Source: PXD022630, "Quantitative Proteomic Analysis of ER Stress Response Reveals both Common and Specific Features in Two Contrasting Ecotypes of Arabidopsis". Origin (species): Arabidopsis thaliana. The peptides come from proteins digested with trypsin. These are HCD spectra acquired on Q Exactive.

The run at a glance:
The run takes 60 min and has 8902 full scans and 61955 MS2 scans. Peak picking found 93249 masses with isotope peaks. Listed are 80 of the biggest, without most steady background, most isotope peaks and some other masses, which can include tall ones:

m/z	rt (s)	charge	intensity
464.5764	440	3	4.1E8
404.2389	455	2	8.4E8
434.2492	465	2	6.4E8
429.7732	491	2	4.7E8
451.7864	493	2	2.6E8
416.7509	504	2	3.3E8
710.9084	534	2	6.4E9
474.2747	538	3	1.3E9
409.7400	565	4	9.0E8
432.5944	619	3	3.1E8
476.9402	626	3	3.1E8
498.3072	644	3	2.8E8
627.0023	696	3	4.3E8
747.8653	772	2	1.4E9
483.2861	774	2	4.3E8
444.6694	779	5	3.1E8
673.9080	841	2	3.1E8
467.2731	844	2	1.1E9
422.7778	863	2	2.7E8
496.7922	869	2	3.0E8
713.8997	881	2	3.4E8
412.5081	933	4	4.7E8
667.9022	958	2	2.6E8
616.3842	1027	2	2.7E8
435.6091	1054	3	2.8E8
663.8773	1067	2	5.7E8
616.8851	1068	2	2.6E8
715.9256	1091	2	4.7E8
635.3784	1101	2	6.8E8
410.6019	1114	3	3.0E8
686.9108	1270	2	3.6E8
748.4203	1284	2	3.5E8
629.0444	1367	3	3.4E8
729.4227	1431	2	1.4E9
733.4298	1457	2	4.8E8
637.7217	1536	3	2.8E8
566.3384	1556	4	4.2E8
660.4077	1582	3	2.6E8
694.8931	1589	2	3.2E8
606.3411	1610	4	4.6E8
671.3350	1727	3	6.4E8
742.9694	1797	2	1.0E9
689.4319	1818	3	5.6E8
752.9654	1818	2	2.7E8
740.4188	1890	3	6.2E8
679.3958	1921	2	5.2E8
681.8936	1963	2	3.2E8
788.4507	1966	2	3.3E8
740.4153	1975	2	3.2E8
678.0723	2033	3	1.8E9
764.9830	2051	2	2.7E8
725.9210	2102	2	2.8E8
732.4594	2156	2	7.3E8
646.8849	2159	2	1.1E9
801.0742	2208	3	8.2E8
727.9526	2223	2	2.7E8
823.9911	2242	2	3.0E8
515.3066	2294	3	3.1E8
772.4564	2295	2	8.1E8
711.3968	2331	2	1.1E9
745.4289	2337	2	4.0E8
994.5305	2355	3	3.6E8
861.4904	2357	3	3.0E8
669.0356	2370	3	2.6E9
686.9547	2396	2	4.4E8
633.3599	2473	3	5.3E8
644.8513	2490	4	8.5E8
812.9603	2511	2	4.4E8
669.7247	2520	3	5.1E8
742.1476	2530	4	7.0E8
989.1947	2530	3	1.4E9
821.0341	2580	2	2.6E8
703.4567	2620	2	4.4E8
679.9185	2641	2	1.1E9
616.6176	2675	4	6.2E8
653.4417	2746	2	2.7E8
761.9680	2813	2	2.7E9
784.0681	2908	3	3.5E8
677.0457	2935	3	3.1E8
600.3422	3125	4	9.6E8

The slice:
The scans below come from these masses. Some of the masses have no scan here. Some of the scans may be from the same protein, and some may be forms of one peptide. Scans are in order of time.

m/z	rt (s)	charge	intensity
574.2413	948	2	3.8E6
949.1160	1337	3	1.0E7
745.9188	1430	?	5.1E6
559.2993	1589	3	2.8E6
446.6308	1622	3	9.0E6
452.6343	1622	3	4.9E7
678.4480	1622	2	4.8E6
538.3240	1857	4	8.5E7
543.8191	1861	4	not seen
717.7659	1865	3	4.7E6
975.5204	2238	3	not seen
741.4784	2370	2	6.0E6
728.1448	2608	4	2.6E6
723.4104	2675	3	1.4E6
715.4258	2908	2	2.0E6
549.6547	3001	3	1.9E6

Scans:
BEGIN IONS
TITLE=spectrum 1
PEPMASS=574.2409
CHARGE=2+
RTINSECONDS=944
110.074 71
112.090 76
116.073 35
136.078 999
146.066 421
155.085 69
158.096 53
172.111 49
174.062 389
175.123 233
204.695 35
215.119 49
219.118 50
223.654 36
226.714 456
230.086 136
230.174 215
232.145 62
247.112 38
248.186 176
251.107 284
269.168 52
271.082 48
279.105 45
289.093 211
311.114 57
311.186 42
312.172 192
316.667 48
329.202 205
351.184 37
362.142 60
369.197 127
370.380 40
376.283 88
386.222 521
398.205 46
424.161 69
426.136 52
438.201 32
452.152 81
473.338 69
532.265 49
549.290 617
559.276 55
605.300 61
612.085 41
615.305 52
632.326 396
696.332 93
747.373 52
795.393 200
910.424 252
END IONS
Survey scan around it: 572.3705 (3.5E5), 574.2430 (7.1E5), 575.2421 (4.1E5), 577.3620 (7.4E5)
Assigned peaks: 175.123 = y1 +R | 232.145 = y2 +G | 329.202 = y3 +P | 386.222 = y4 +G | 549.290 = y5 +Y | 696.332 = y6 +M[Oxidation] | 174.062 = b1 +[Acetyl]-M | 289.093 = b2 +D | 452.152 = b3 +Y | 158.096 = y1-NH3 | 215.119 = y2-NH3 | 311.186 = y3-H2O | 312.172 = y3-NH3 | 369.197 = y4-NH3 | 532.265 = y5-NH3 | 632.326 = y6-CH4SO | 795.393 = y7-CH4SO | 910.424 = y8-CH4SO | 271.082 = b2-H2O | 146.066 = a1 | 424.161 = a3 | 155.085 = int GP | 251.107 = int DY-CO | 279.105 = int DY | 311.114 = int YM[Oxidation] | 426.136 = int DYM[Oxidation] | 112.090 = R-NH3 immonium | 136.078 = Y immonium
Possible peptides:
1) [Acetyl]-MDYM[Oxidation]YGPGR	99%

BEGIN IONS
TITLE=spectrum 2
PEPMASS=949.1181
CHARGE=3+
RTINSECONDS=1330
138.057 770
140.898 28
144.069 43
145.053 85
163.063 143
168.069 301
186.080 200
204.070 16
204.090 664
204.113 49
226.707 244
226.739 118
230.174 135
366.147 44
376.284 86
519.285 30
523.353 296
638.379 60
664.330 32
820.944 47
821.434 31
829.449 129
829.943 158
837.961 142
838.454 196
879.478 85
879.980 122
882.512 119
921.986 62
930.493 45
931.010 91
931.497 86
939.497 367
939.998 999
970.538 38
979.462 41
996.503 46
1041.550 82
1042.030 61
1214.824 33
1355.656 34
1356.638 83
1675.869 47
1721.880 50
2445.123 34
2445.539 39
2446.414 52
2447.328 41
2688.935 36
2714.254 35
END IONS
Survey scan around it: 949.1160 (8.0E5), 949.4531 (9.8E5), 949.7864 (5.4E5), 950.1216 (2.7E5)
Assigned peaks: no ion series assigned
Possible peptides: not identified

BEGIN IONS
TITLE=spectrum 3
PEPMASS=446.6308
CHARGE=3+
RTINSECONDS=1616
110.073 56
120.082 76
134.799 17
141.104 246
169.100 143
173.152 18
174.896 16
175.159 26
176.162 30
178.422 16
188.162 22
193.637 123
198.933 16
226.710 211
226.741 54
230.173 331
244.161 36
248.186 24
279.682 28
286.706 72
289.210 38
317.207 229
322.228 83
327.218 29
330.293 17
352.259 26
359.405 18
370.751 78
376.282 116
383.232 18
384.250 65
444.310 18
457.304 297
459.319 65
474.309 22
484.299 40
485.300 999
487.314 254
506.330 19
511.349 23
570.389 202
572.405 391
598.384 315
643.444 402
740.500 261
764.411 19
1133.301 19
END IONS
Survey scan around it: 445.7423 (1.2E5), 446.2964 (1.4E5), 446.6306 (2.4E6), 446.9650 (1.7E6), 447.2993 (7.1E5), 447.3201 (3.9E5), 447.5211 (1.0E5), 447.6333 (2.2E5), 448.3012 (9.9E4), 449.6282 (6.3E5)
Assigned peaks: 376.282 = y1 +K[TMT6plex] | 459.319 = y2 +T[Dehydrated] | 572.405 = y3 +L | 286.706 = y3^2 | 643.444 = y4 +A | 322.228 = y4^2 | 740.500 = y5 +P | 370.751 = y5^2 | 511.349 = y8^2 +PAI | 317.207 = b1 +[TMT6plex]-S | 485.300 = b3 +PA | 598.384 = b4 +I | 289.210 = a1 | 457.304 = a3 | 570.389 = a4 | 141.104 = int PA-CO | 169.100 = int PA | 230.173 = intact tag
Possible peptides:
1) [TMT6plex]-SPAIPALT[Dehydrated]K[TMT6plex]	90%

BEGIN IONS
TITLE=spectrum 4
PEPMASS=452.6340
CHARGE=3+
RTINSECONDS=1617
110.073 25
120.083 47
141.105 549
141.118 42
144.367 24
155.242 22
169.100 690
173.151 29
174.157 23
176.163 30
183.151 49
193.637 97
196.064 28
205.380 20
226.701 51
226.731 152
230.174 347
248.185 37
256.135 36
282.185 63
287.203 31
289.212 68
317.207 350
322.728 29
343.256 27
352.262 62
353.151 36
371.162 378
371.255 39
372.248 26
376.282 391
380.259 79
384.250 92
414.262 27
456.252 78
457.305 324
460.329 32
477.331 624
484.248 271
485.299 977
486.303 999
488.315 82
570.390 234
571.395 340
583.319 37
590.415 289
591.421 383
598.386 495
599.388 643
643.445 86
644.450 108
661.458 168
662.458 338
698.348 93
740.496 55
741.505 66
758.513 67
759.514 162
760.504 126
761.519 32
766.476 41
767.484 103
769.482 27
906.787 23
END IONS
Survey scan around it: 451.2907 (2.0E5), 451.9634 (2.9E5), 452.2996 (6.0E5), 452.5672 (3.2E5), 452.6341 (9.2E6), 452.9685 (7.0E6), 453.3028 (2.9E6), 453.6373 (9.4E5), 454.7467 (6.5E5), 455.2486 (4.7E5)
Compared with scan 3, the neutral mass is about 18.01 Da heavier. Shared peaks include that scan's b1, b3, b4 and y1. Shifted by that mass: that scan's y2 to 477.331, y3 to 590.415, y4 to 661.458, y5 to 758.513.
Assigned peaks: 376.282 = y1 +K[TMT6plex] | 477.331 = y2 +T | 590.415 = y3 +L | 661.458 = y4 +A | 758.513 = y5 +P | 317.207 = b1 +[TMT6plex]-S | 414.262 = b2 +P | 485.299 = b3 +A | 598.386 = b4 +I | 766.476 = b6 +PA | 287.203 = y3-NH3^2 | 643.445 = y4-H2O | 740.496 = y5-H2O | 289.212 = a1 | 457.305 = a3 | 570.390 = a4 | 282.185 = int PAI | 230.174 = intact tag
Possible peptides:
1) [TMT6plex]-SPAIPALTK[TMT6plex]	99%

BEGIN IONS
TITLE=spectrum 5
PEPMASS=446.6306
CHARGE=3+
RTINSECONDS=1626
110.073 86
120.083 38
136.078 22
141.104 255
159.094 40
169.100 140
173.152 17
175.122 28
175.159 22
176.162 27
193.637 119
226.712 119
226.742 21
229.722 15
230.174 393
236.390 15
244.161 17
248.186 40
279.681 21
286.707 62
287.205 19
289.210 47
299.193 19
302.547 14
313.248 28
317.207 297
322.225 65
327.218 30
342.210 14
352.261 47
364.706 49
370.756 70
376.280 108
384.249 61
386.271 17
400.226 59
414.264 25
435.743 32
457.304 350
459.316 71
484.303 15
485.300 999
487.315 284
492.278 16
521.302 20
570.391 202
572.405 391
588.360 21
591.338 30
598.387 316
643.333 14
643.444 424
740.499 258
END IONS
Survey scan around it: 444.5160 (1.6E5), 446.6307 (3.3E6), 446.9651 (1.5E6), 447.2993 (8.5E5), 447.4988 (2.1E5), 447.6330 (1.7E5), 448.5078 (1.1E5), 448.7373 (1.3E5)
The same precursor as scan 3 and at about the same time. The peaks in common include that scan's y1, y2, y3, y3^2, y4, y4^2, y5 and y5^2.
Assigned peaks: 376.280 = y1 +K[TMT6plex] | 459.316 = y2 +T[Dehydrated] | 572.405 = y3 +L | 286.707 = y3^2 | 643.444 = y4 +A | 322.225 = y4^2 | 740.499 = y5 +P | 370.756 = y5^2 | 317.207 = b1 +[TMT6plex]-S | 414.264 = b2 +P | 485.300 = b3 +A | 598.387 = b4 +I | 289.210 = a1 | 386.271 = a2 | 457.304 = a3 | 570.391 = a4 | 141.104 = int PA-CO | 169.100 = int PA | 230.174 = intact tag | 287.205 = y3^2 isotope
Possible peptides:
1) [TMT6plex]-SPAIPALT[Dehydrated]K[TMT6plex]	90%

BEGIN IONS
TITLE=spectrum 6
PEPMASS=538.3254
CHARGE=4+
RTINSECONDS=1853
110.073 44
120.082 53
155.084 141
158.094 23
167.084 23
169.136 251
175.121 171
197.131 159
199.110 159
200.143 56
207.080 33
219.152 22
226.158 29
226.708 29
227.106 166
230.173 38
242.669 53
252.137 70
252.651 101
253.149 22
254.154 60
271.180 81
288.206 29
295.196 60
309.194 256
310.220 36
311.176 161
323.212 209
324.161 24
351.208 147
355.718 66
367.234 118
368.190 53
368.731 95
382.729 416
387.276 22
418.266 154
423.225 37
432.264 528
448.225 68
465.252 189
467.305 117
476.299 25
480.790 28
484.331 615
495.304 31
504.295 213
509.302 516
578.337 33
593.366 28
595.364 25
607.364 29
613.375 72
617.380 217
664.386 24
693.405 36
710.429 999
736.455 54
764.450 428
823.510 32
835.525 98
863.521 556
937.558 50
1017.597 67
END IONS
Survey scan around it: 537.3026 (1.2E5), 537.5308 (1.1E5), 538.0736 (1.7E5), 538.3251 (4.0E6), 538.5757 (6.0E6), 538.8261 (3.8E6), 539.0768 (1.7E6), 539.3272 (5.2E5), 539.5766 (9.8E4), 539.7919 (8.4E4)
Assigned peaks: 175.121 = y1 +R | 288.206 = y2 +I | 387.276 = y3 +V | 484.331 = y4 +P | 242.669 = y4^2 | 613.375 = y5 +E | 710.429 = y6 +P | 355.718 = y6^2 | 823.510 = y7 +I | 937.558 = y8 +N | 367.234 = b1 +[TMT6plex]-H | 504.295 = b2 +H | 252.651 = b2^2 | 617.380 = b3 +L | 309.194 = b3^2 | 764.450 = b4 +F | 382.729 = b4^2 | 863.521 = b5 +V | 432.264 = b5^2 | 480.790 = b6^2 +P | 1017.597 = b7 +G | 509.302 = b7^2 | 607.364 = b9^2 +PV | 664.386 = b10^2 +N | 158.094 = y1-NH3 | 271.180 = y2-NH3 | 467.305 = y4-NH3 | 693.405 = y6-NH3 | 476.299 = a2 | 736.455 = a4 | 835.525 = a5 | 155.084 = int PG | 169.136 = int VP-CO | 197.131 = int VP | 199.110 = int PE-CO | 227.106 = int PE | 252.137 = int PGP | 254.154 = int VPG | 310.220 = int PVI | 311.176 = int PVN | 324.161 = int PEP | 351.208 = int VPGP | 423.225 = int PEPV | 465.252 = int PGPVN | 578.337 = int PGPVNI | 110.073 = H immonium | 120.082 = F immonium | 230.173 = intact tag | 253.149 = b2^2 isotope
Possible peptides:
1) [TMT6plex]-HHLFVPGPVNIPEPVIR	99%

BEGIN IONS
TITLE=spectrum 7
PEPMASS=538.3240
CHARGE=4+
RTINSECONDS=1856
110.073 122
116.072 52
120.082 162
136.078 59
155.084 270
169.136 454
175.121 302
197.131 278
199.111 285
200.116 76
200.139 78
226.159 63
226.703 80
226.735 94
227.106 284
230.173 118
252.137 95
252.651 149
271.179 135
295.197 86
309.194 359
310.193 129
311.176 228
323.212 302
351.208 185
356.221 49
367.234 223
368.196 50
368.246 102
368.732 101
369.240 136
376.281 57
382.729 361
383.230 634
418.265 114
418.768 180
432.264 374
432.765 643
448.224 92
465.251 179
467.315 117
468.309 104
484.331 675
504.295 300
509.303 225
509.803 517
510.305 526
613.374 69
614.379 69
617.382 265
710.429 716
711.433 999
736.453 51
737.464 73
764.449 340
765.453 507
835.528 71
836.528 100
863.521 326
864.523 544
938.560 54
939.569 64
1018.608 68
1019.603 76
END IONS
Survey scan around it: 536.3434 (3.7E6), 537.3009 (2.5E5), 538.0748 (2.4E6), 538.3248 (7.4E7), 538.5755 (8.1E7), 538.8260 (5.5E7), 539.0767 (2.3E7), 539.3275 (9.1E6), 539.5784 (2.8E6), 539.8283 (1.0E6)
The same precursor as scan 6 and at about the same time. The peaks in common include scan 6's b4^2, b5, b5^2, b7^2, y1, y4, y5 and y6.
Assigned peaks: 175.121 = y1 +R | 484.331 = y4 +PVI | 613.374 = y5 +E | 710.429 = y6 +P | 367.234 = b1 +[TMT6plex]-H | 504.295 = b2 +H | 252.651 = b2^2 | 617.382 = b3 +L | 309.194 = b3^2 | 764.449 = b4 +F | 382.729 = b4^2 | 863.521 = b5 +V | 432.264 = b5^2 | 509.303 = b7^2 +PG | 271.179 = y2-NH3 | 1019.603 = y9-NH3 | 510.305 = y9-NH3^2 | 736.453 = a4 | 835.528 = a5 | 155.084 = int PG | 169.136 = int VP-CO | 197.131 = int VP | 199.111 = int PE-CO | 227.106 = int PE | 252.137 = int PGP | 311.176 = int PVN | 351.208 = int VPGP | 368.196 = int GPVN | 465.251 = int PGPVN | 110.073 = H immonium | 120.082 = F immonium | 230.173 = intact tag | 200.116 = int PE-CO isotope
Possible peptides:
1) [TMT6plex]-HHLFVPGPVNIPEPVIR	99%

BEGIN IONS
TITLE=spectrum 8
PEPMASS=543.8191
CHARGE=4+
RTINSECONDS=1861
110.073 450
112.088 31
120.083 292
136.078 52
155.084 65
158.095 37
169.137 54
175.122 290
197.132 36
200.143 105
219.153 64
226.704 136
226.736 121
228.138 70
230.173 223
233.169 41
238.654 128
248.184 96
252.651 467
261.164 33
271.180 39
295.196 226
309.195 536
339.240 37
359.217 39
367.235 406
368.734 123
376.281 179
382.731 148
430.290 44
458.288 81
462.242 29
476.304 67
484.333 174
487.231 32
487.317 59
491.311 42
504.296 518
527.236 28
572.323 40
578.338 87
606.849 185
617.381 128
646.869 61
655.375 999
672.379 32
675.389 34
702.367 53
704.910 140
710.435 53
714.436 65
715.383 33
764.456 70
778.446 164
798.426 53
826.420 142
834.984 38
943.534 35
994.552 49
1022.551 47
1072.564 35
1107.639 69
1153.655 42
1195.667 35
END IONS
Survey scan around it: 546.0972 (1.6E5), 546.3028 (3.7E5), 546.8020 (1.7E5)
Assigned peaks: no ion series assigned
Possible peptides: no reliable match

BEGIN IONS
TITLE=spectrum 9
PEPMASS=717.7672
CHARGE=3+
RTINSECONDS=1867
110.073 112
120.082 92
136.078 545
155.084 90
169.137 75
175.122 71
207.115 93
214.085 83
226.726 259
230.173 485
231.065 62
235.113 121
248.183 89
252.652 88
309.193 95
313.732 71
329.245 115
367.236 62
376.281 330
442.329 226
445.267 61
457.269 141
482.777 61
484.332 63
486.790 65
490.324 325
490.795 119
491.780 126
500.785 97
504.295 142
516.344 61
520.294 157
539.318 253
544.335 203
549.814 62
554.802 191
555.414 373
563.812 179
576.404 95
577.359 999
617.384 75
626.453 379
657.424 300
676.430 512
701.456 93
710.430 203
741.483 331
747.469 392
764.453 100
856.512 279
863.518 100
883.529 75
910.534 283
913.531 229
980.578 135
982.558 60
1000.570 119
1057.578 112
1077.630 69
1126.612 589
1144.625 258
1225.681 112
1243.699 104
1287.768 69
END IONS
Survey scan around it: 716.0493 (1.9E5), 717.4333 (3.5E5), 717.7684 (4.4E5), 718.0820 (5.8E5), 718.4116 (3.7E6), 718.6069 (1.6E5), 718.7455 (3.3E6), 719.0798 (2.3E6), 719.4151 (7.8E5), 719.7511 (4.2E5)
Assigned peaks: 175.122 = y1 +R | 484.332 = y4 +PVI | 710.430 = y6 +PE | 1287.768 = y12 | 367.236 = b1 +[TMT6plex]-H | 504.295 = b2 +H | 252.652 = b2^2 | 617.384 = b3 +L | 309.193 = b3^2 | 764.453 = b4 +F | 863.518 = b5 +V | 883.529 = y16-H2O^2 | 110.073 = H immonium | 120.082 = F immonium | 230.173 = intact tag
Possible peptides:
1) [TMT6plex]-HHLFVPGPVNIPEPVIR picked at isotope +1	85%

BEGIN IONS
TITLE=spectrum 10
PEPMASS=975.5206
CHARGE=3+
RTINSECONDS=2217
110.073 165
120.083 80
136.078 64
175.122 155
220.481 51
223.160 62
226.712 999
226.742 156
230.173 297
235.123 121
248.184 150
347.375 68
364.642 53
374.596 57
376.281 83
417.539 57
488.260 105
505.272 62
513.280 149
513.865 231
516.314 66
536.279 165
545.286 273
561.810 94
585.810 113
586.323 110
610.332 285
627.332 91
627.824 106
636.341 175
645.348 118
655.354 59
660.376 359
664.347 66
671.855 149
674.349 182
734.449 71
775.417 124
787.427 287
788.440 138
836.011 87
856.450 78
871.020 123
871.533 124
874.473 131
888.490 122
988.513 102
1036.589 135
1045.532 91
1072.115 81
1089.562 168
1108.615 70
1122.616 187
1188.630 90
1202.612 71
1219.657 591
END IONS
Assigned peaks: 175.122 = y1 +R | 516.314 = y4 +EIV | 660.376 = y6 +GS | 775.417 = y7 +D | 888.490 = y8 +I | 513.280 = y9^2 +H | 1122.616 = y10 +P | 561.810 = y10^2 | 1219.657 = y11 +P | 610.332 = y11^2 | 488.260 = b2 +[TMT6plex]-EE | 674.349 = b3 +W | 787.427 = b4 +I | 874.473 = b5 +S | 988.513 = b6 +N | 1089.562 = b7 +T | 1188.630 = b8 +V | 586.323 = y5-NH3 | 1202.612 = y11-NH3 | 856.450 = b5-H2O | 235.123 = int PH | 110.073 = H immonium | 230.173 = intact tag | 788.440 = b4 isotope
Possible peptides:
1) [TMT6plex]-EEWISNTVTAVM[Oxidation]VPPHIDGSEIVR	99%

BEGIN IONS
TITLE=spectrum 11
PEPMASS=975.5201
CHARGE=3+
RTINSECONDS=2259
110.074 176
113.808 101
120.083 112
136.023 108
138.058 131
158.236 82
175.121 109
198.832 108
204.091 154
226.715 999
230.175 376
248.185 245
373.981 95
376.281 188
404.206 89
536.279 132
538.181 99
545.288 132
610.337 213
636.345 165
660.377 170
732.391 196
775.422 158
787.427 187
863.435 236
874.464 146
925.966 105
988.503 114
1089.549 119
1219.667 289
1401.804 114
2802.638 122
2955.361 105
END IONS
Same precursor as scan 10. The peaks in common include that scan's b5, b6, b7, y1, y6, y7, y11 and y11^2.
Assigned peaks: 175.121 = y1 +R | 660.377 = y6 | 775.422 = y7 +D | 1219.667 = y11 | 610.337 = y11^2 | 787.427 = b4 | 874.464 = b5 +S | 988.503 = b6 +N | 1089.549 = b7 +T | 110.074 = H immonium | 230.175 = intact tag
Possible peptides:
1) [TMT6plex]-EEWISNTVTAVM[Oxidation]VPPHIDGSEIVR	90%

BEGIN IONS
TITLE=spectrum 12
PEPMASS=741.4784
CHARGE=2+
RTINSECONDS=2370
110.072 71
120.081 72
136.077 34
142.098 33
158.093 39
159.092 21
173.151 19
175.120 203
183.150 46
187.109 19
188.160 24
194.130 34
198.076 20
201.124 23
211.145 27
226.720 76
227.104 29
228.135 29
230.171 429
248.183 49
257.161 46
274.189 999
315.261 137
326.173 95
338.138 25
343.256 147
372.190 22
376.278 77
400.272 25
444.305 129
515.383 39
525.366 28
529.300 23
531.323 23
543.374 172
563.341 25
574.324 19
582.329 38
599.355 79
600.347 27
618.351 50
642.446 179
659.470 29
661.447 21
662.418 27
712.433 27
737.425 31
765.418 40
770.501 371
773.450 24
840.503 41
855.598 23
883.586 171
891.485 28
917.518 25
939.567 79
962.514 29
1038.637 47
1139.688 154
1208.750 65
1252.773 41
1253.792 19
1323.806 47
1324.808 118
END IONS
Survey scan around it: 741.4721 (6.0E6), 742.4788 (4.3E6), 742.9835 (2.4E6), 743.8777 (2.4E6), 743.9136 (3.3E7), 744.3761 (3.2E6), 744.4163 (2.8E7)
Assigned peaks: 175.120 = y1 +R | 274.189 = y2 +V | 599.355 = y5 +PID | 712.433 = y6 +I | 840.503 = y7 +Q | 939.567 = y8 +V | 1038.637 = y9 +V | 1139.688 = y10 +T | 343.256 = b1 +[TMT6plex]-I | 444.305 = b2 +T | 543.374 = b3 +V | 642.446 = b4 +V | 770.501 = b5 +Q | 883.586 = b6 +I | 1208.750 = b9 +PID | 158.093 = y1-NH3 | 257.161 = y2-NH3 | 372.190 = y3-NH3 | 582.329 = y5-NH3 | 525.366 = b3-H2O | 315.261 = a1 | 515.383 = a3 | 855.598 = a6 | 183.150 = int IP-CO | 201.124 = int TV | 211.145 = int IP | 228.135 = int VQ | 326.173 = int PID | 230.171 = intact tag
Possible peptides:
1) [TMT6plex]-ITVVQIPIDVR	99%

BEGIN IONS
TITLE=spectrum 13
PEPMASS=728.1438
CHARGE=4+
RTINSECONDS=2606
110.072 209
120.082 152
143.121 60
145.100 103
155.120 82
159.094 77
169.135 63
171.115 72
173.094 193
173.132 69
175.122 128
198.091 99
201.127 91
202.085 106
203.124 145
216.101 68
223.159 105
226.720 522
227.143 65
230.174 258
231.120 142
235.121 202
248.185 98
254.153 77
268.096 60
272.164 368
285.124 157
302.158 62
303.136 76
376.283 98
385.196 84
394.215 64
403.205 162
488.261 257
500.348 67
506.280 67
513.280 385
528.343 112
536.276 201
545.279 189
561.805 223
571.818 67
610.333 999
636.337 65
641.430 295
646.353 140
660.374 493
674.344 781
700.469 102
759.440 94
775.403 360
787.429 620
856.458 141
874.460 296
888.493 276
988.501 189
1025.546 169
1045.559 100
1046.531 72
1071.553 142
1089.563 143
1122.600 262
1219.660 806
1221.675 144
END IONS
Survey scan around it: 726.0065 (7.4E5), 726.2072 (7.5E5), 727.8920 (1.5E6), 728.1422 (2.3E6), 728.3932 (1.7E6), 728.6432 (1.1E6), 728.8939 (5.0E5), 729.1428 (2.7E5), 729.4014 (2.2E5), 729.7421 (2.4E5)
Assigned peaks: 175.122 = y1 +R | 660.374 = y6 | 775.403 = y7 +D | 888.493 = y8 +I | 1025.546 = y9 +H | 513.280 = y9^2 | 1122.600 = y10 +P | 561.805 = y10^2 | 1219.660 = y11 +P | 610.333 = y11^2 | 488.261 = b2 +[TMT6plex]-EE | 674.344 = b3 +W | 787.429 = b4 +I | 874.460 = b5 +S | 988.501 = b6 +N | 1089.563 = b7 +T | 856.458 = b5-H2O | 1071.553 = b7-H2O | 646.353 = a3 | 759.440 = a4 | 143.121 = int AV-CO | 145.100 = int TA-CO | 171.115 = int AV | 173.094 = int TA | 173.132 = int IS-CO | 198.091 = int NT-H2O | 201.127 = int IS | 202.085 = int SN | 203.124 = int VM-CO | 216.101 = int NT | 231.120 = int VM | 235.121 = int PH | 254.153 = int VTA-H2O | 272.164 = int VTA | 285.124 = int SNT-H2O | 302.158 = int AVM | 303.136 = int SNT | 403.205 = int TAVM | 110.072 = H immonium | 159.094 = W immonium | 230.174 = intact tag
Possible peptides:
1) [TMT6plex]-EEWISNTVTAVMVPPHIDGSEIVR picked at isotope +1	99%

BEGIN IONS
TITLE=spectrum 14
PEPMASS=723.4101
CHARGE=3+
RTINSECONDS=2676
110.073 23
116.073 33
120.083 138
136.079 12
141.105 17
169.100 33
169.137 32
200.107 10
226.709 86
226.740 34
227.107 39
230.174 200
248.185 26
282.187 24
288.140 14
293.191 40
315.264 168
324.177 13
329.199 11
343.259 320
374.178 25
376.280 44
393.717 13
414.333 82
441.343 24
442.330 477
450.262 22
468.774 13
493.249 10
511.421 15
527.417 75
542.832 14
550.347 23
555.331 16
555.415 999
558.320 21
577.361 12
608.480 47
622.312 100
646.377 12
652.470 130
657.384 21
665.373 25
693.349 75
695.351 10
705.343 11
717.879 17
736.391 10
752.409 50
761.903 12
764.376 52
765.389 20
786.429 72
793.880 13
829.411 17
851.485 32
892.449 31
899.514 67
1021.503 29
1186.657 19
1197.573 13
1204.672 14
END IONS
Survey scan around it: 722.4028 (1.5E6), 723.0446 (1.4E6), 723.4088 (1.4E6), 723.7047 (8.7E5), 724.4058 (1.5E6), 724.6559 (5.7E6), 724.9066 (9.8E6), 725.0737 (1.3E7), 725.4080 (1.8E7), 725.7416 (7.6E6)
Assigned peaks: 376.280 = y1 +K[TMT6plex] | 550.347 = y3 +SS | 665.373 = y4 +D | 752.409 = y5 +S | 851.485 = y6 +V | 558.320 = b3 +[TMT6plex]-AEQ | 657.384 = b4 +V | 786.429 = b5 +E | 899.514 = b6 +L | 1186.657 = b9-H2O | 120.083 = F immonium | 230.174 = intact tag
Possible peptides:
1) [TMT6plex]-AEQVELFASIVSDSSK[TMT6plex]	90%

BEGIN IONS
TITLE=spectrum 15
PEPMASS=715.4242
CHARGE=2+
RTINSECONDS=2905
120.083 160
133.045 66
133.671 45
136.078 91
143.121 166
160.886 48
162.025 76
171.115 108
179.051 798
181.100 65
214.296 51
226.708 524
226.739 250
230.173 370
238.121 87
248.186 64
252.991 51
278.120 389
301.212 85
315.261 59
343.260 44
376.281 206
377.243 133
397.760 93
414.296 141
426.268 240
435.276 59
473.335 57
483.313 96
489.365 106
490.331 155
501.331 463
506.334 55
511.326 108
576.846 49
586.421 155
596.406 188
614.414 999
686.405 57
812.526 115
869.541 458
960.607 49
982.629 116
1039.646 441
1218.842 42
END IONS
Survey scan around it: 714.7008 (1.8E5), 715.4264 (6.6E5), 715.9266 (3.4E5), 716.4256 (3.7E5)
Assigned peaks: 179.051 = y1 +C[Carbamidomethyl] | 278.120 = y2 +V | 301.212 = b1 +[TMT6plex]-A | 414.296 = b2 +L | 501.331 = b3 +S | 614.414 = b4 +L | 812.526 = b6 +PT | 869.541 = b7 +G | 982.629 = b8 +L | 1039.646 = b9 +G | 483.313 = b3-H2O | 596.406 = b4-H2O | 473.335 = a3 | 586.421 = a4 | 143.121 = int GL-CO | 171.115 = int GL | 133.045 = C(cam) immonium | 230.173 = intact tag
Possible peptides:
1) [TMT6plex]-ALSLPTGLGIVC[Carbamidomethyl]	99%

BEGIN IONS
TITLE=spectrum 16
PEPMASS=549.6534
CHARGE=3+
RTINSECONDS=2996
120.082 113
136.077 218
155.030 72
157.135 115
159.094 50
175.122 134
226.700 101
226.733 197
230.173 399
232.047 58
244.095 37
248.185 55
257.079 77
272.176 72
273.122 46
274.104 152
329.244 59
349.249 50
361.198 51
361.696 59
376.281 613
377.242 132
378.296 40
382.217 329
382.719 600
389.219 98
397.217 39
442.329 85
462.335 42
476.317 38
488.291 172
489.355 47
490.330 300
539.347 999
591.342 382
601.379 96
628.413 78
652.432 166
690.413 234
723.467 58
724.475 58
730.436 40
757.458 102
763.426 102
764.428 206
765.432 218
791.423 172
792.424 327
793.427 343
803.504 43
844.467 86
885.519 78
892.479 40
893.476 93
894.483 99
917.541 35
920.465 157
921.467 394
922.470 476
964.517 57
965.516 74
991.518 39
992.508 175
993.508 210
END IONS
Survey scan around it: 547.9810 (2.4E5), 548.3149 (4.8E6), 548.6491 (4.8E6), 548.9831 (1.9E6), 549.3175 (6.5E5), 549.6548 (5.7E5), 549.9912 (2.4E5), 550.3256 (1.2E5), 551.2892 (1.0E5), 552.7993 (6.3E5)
Assigned peaks: 175.122 = y1 +R | 389.219 = y3 +VD | 488.291 = y4 +V | 601.379 = y5 +I | 730.436 = y6 +E | 844.467 = y7 +N | 329.244 = b1 +[TMT6plex]-V | 476.317 = b2 +F | 591.342 = b3 +D | 690.413 = b4 +V | 803.504 = b5 +L | 917.541 = b6 +N | 273.122 = y2-NH3 | 120.082 = F immonium | 230.173 = intact tag
Possible peptides:
1) [TMT6plex]-VFDVLNEIVVDR	99%

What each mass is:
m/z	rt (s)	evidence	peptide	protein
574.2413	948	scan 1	[Acetyl]-MDYM[Oxidation]YGPGR	AGT1
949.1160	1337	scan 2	unknown	-
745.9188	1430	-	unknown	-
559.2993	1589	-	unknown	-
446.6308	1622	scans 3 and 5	[TMT6plex]-SPAIPALT[Dehydrated]K[TMT6plex]	AGT1
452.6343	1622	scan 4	[TMT6plex]-SPAIPALTK[TMT6plex]	AGT1
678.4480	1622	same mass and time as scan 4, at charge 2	[TMT6plex]-SPAIPALTK[TMT6plex]	AGT1
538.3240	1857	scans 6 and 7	[TMT6plex]-HHLFVPGPVNIPEPVIR	AGT1
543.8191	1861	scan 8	unknown	-
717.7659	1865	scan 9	[TMT6plex]-HHLFVPGPVNIPEPVIR picked at isotope +1	AGT1
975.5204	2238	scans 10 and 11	[TMT6plex]-EEWISNTVTAVM[Oxidation]VPPHIDGSEIVR	AGT1
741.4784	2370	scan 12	[TMT6plex]-ITVVQIPIDVR	NADK2
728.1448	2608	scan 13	[TMT6plex]-EEWISNTVTAVMVPPHIDGSEIVR picked at isotope +1	AGT1
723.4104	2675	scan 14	[TMT6plex]-AEQVELFASIVSDSSK[TMT6plex]	NADK2
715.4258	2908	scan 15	[TMT6plex]-ALSLPTGLGIVC[Carbamidomethyl]	AGT1
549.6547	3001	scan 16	[TMT6plex]-VFDVLNEIVVDR	NADK2

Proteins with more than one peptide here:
- Scans 1, 3, 4, 5, 6, 7, 9, 10, 11, 13 and 15: 5 peptides of Serine--glyoxylate aminotransferase (AGT1, Q56YA5). These scans cover residues 1-26, 37-45, 202-213 and 301-324 of its 401 residues.
- Scans 12, 14 and 16: 3 peptides of NAD kinase 2, chloroplastic (NADK2, Q9C5W3). These scans cover residues 323-333, 338-353 and 828-839 of its 985 residues.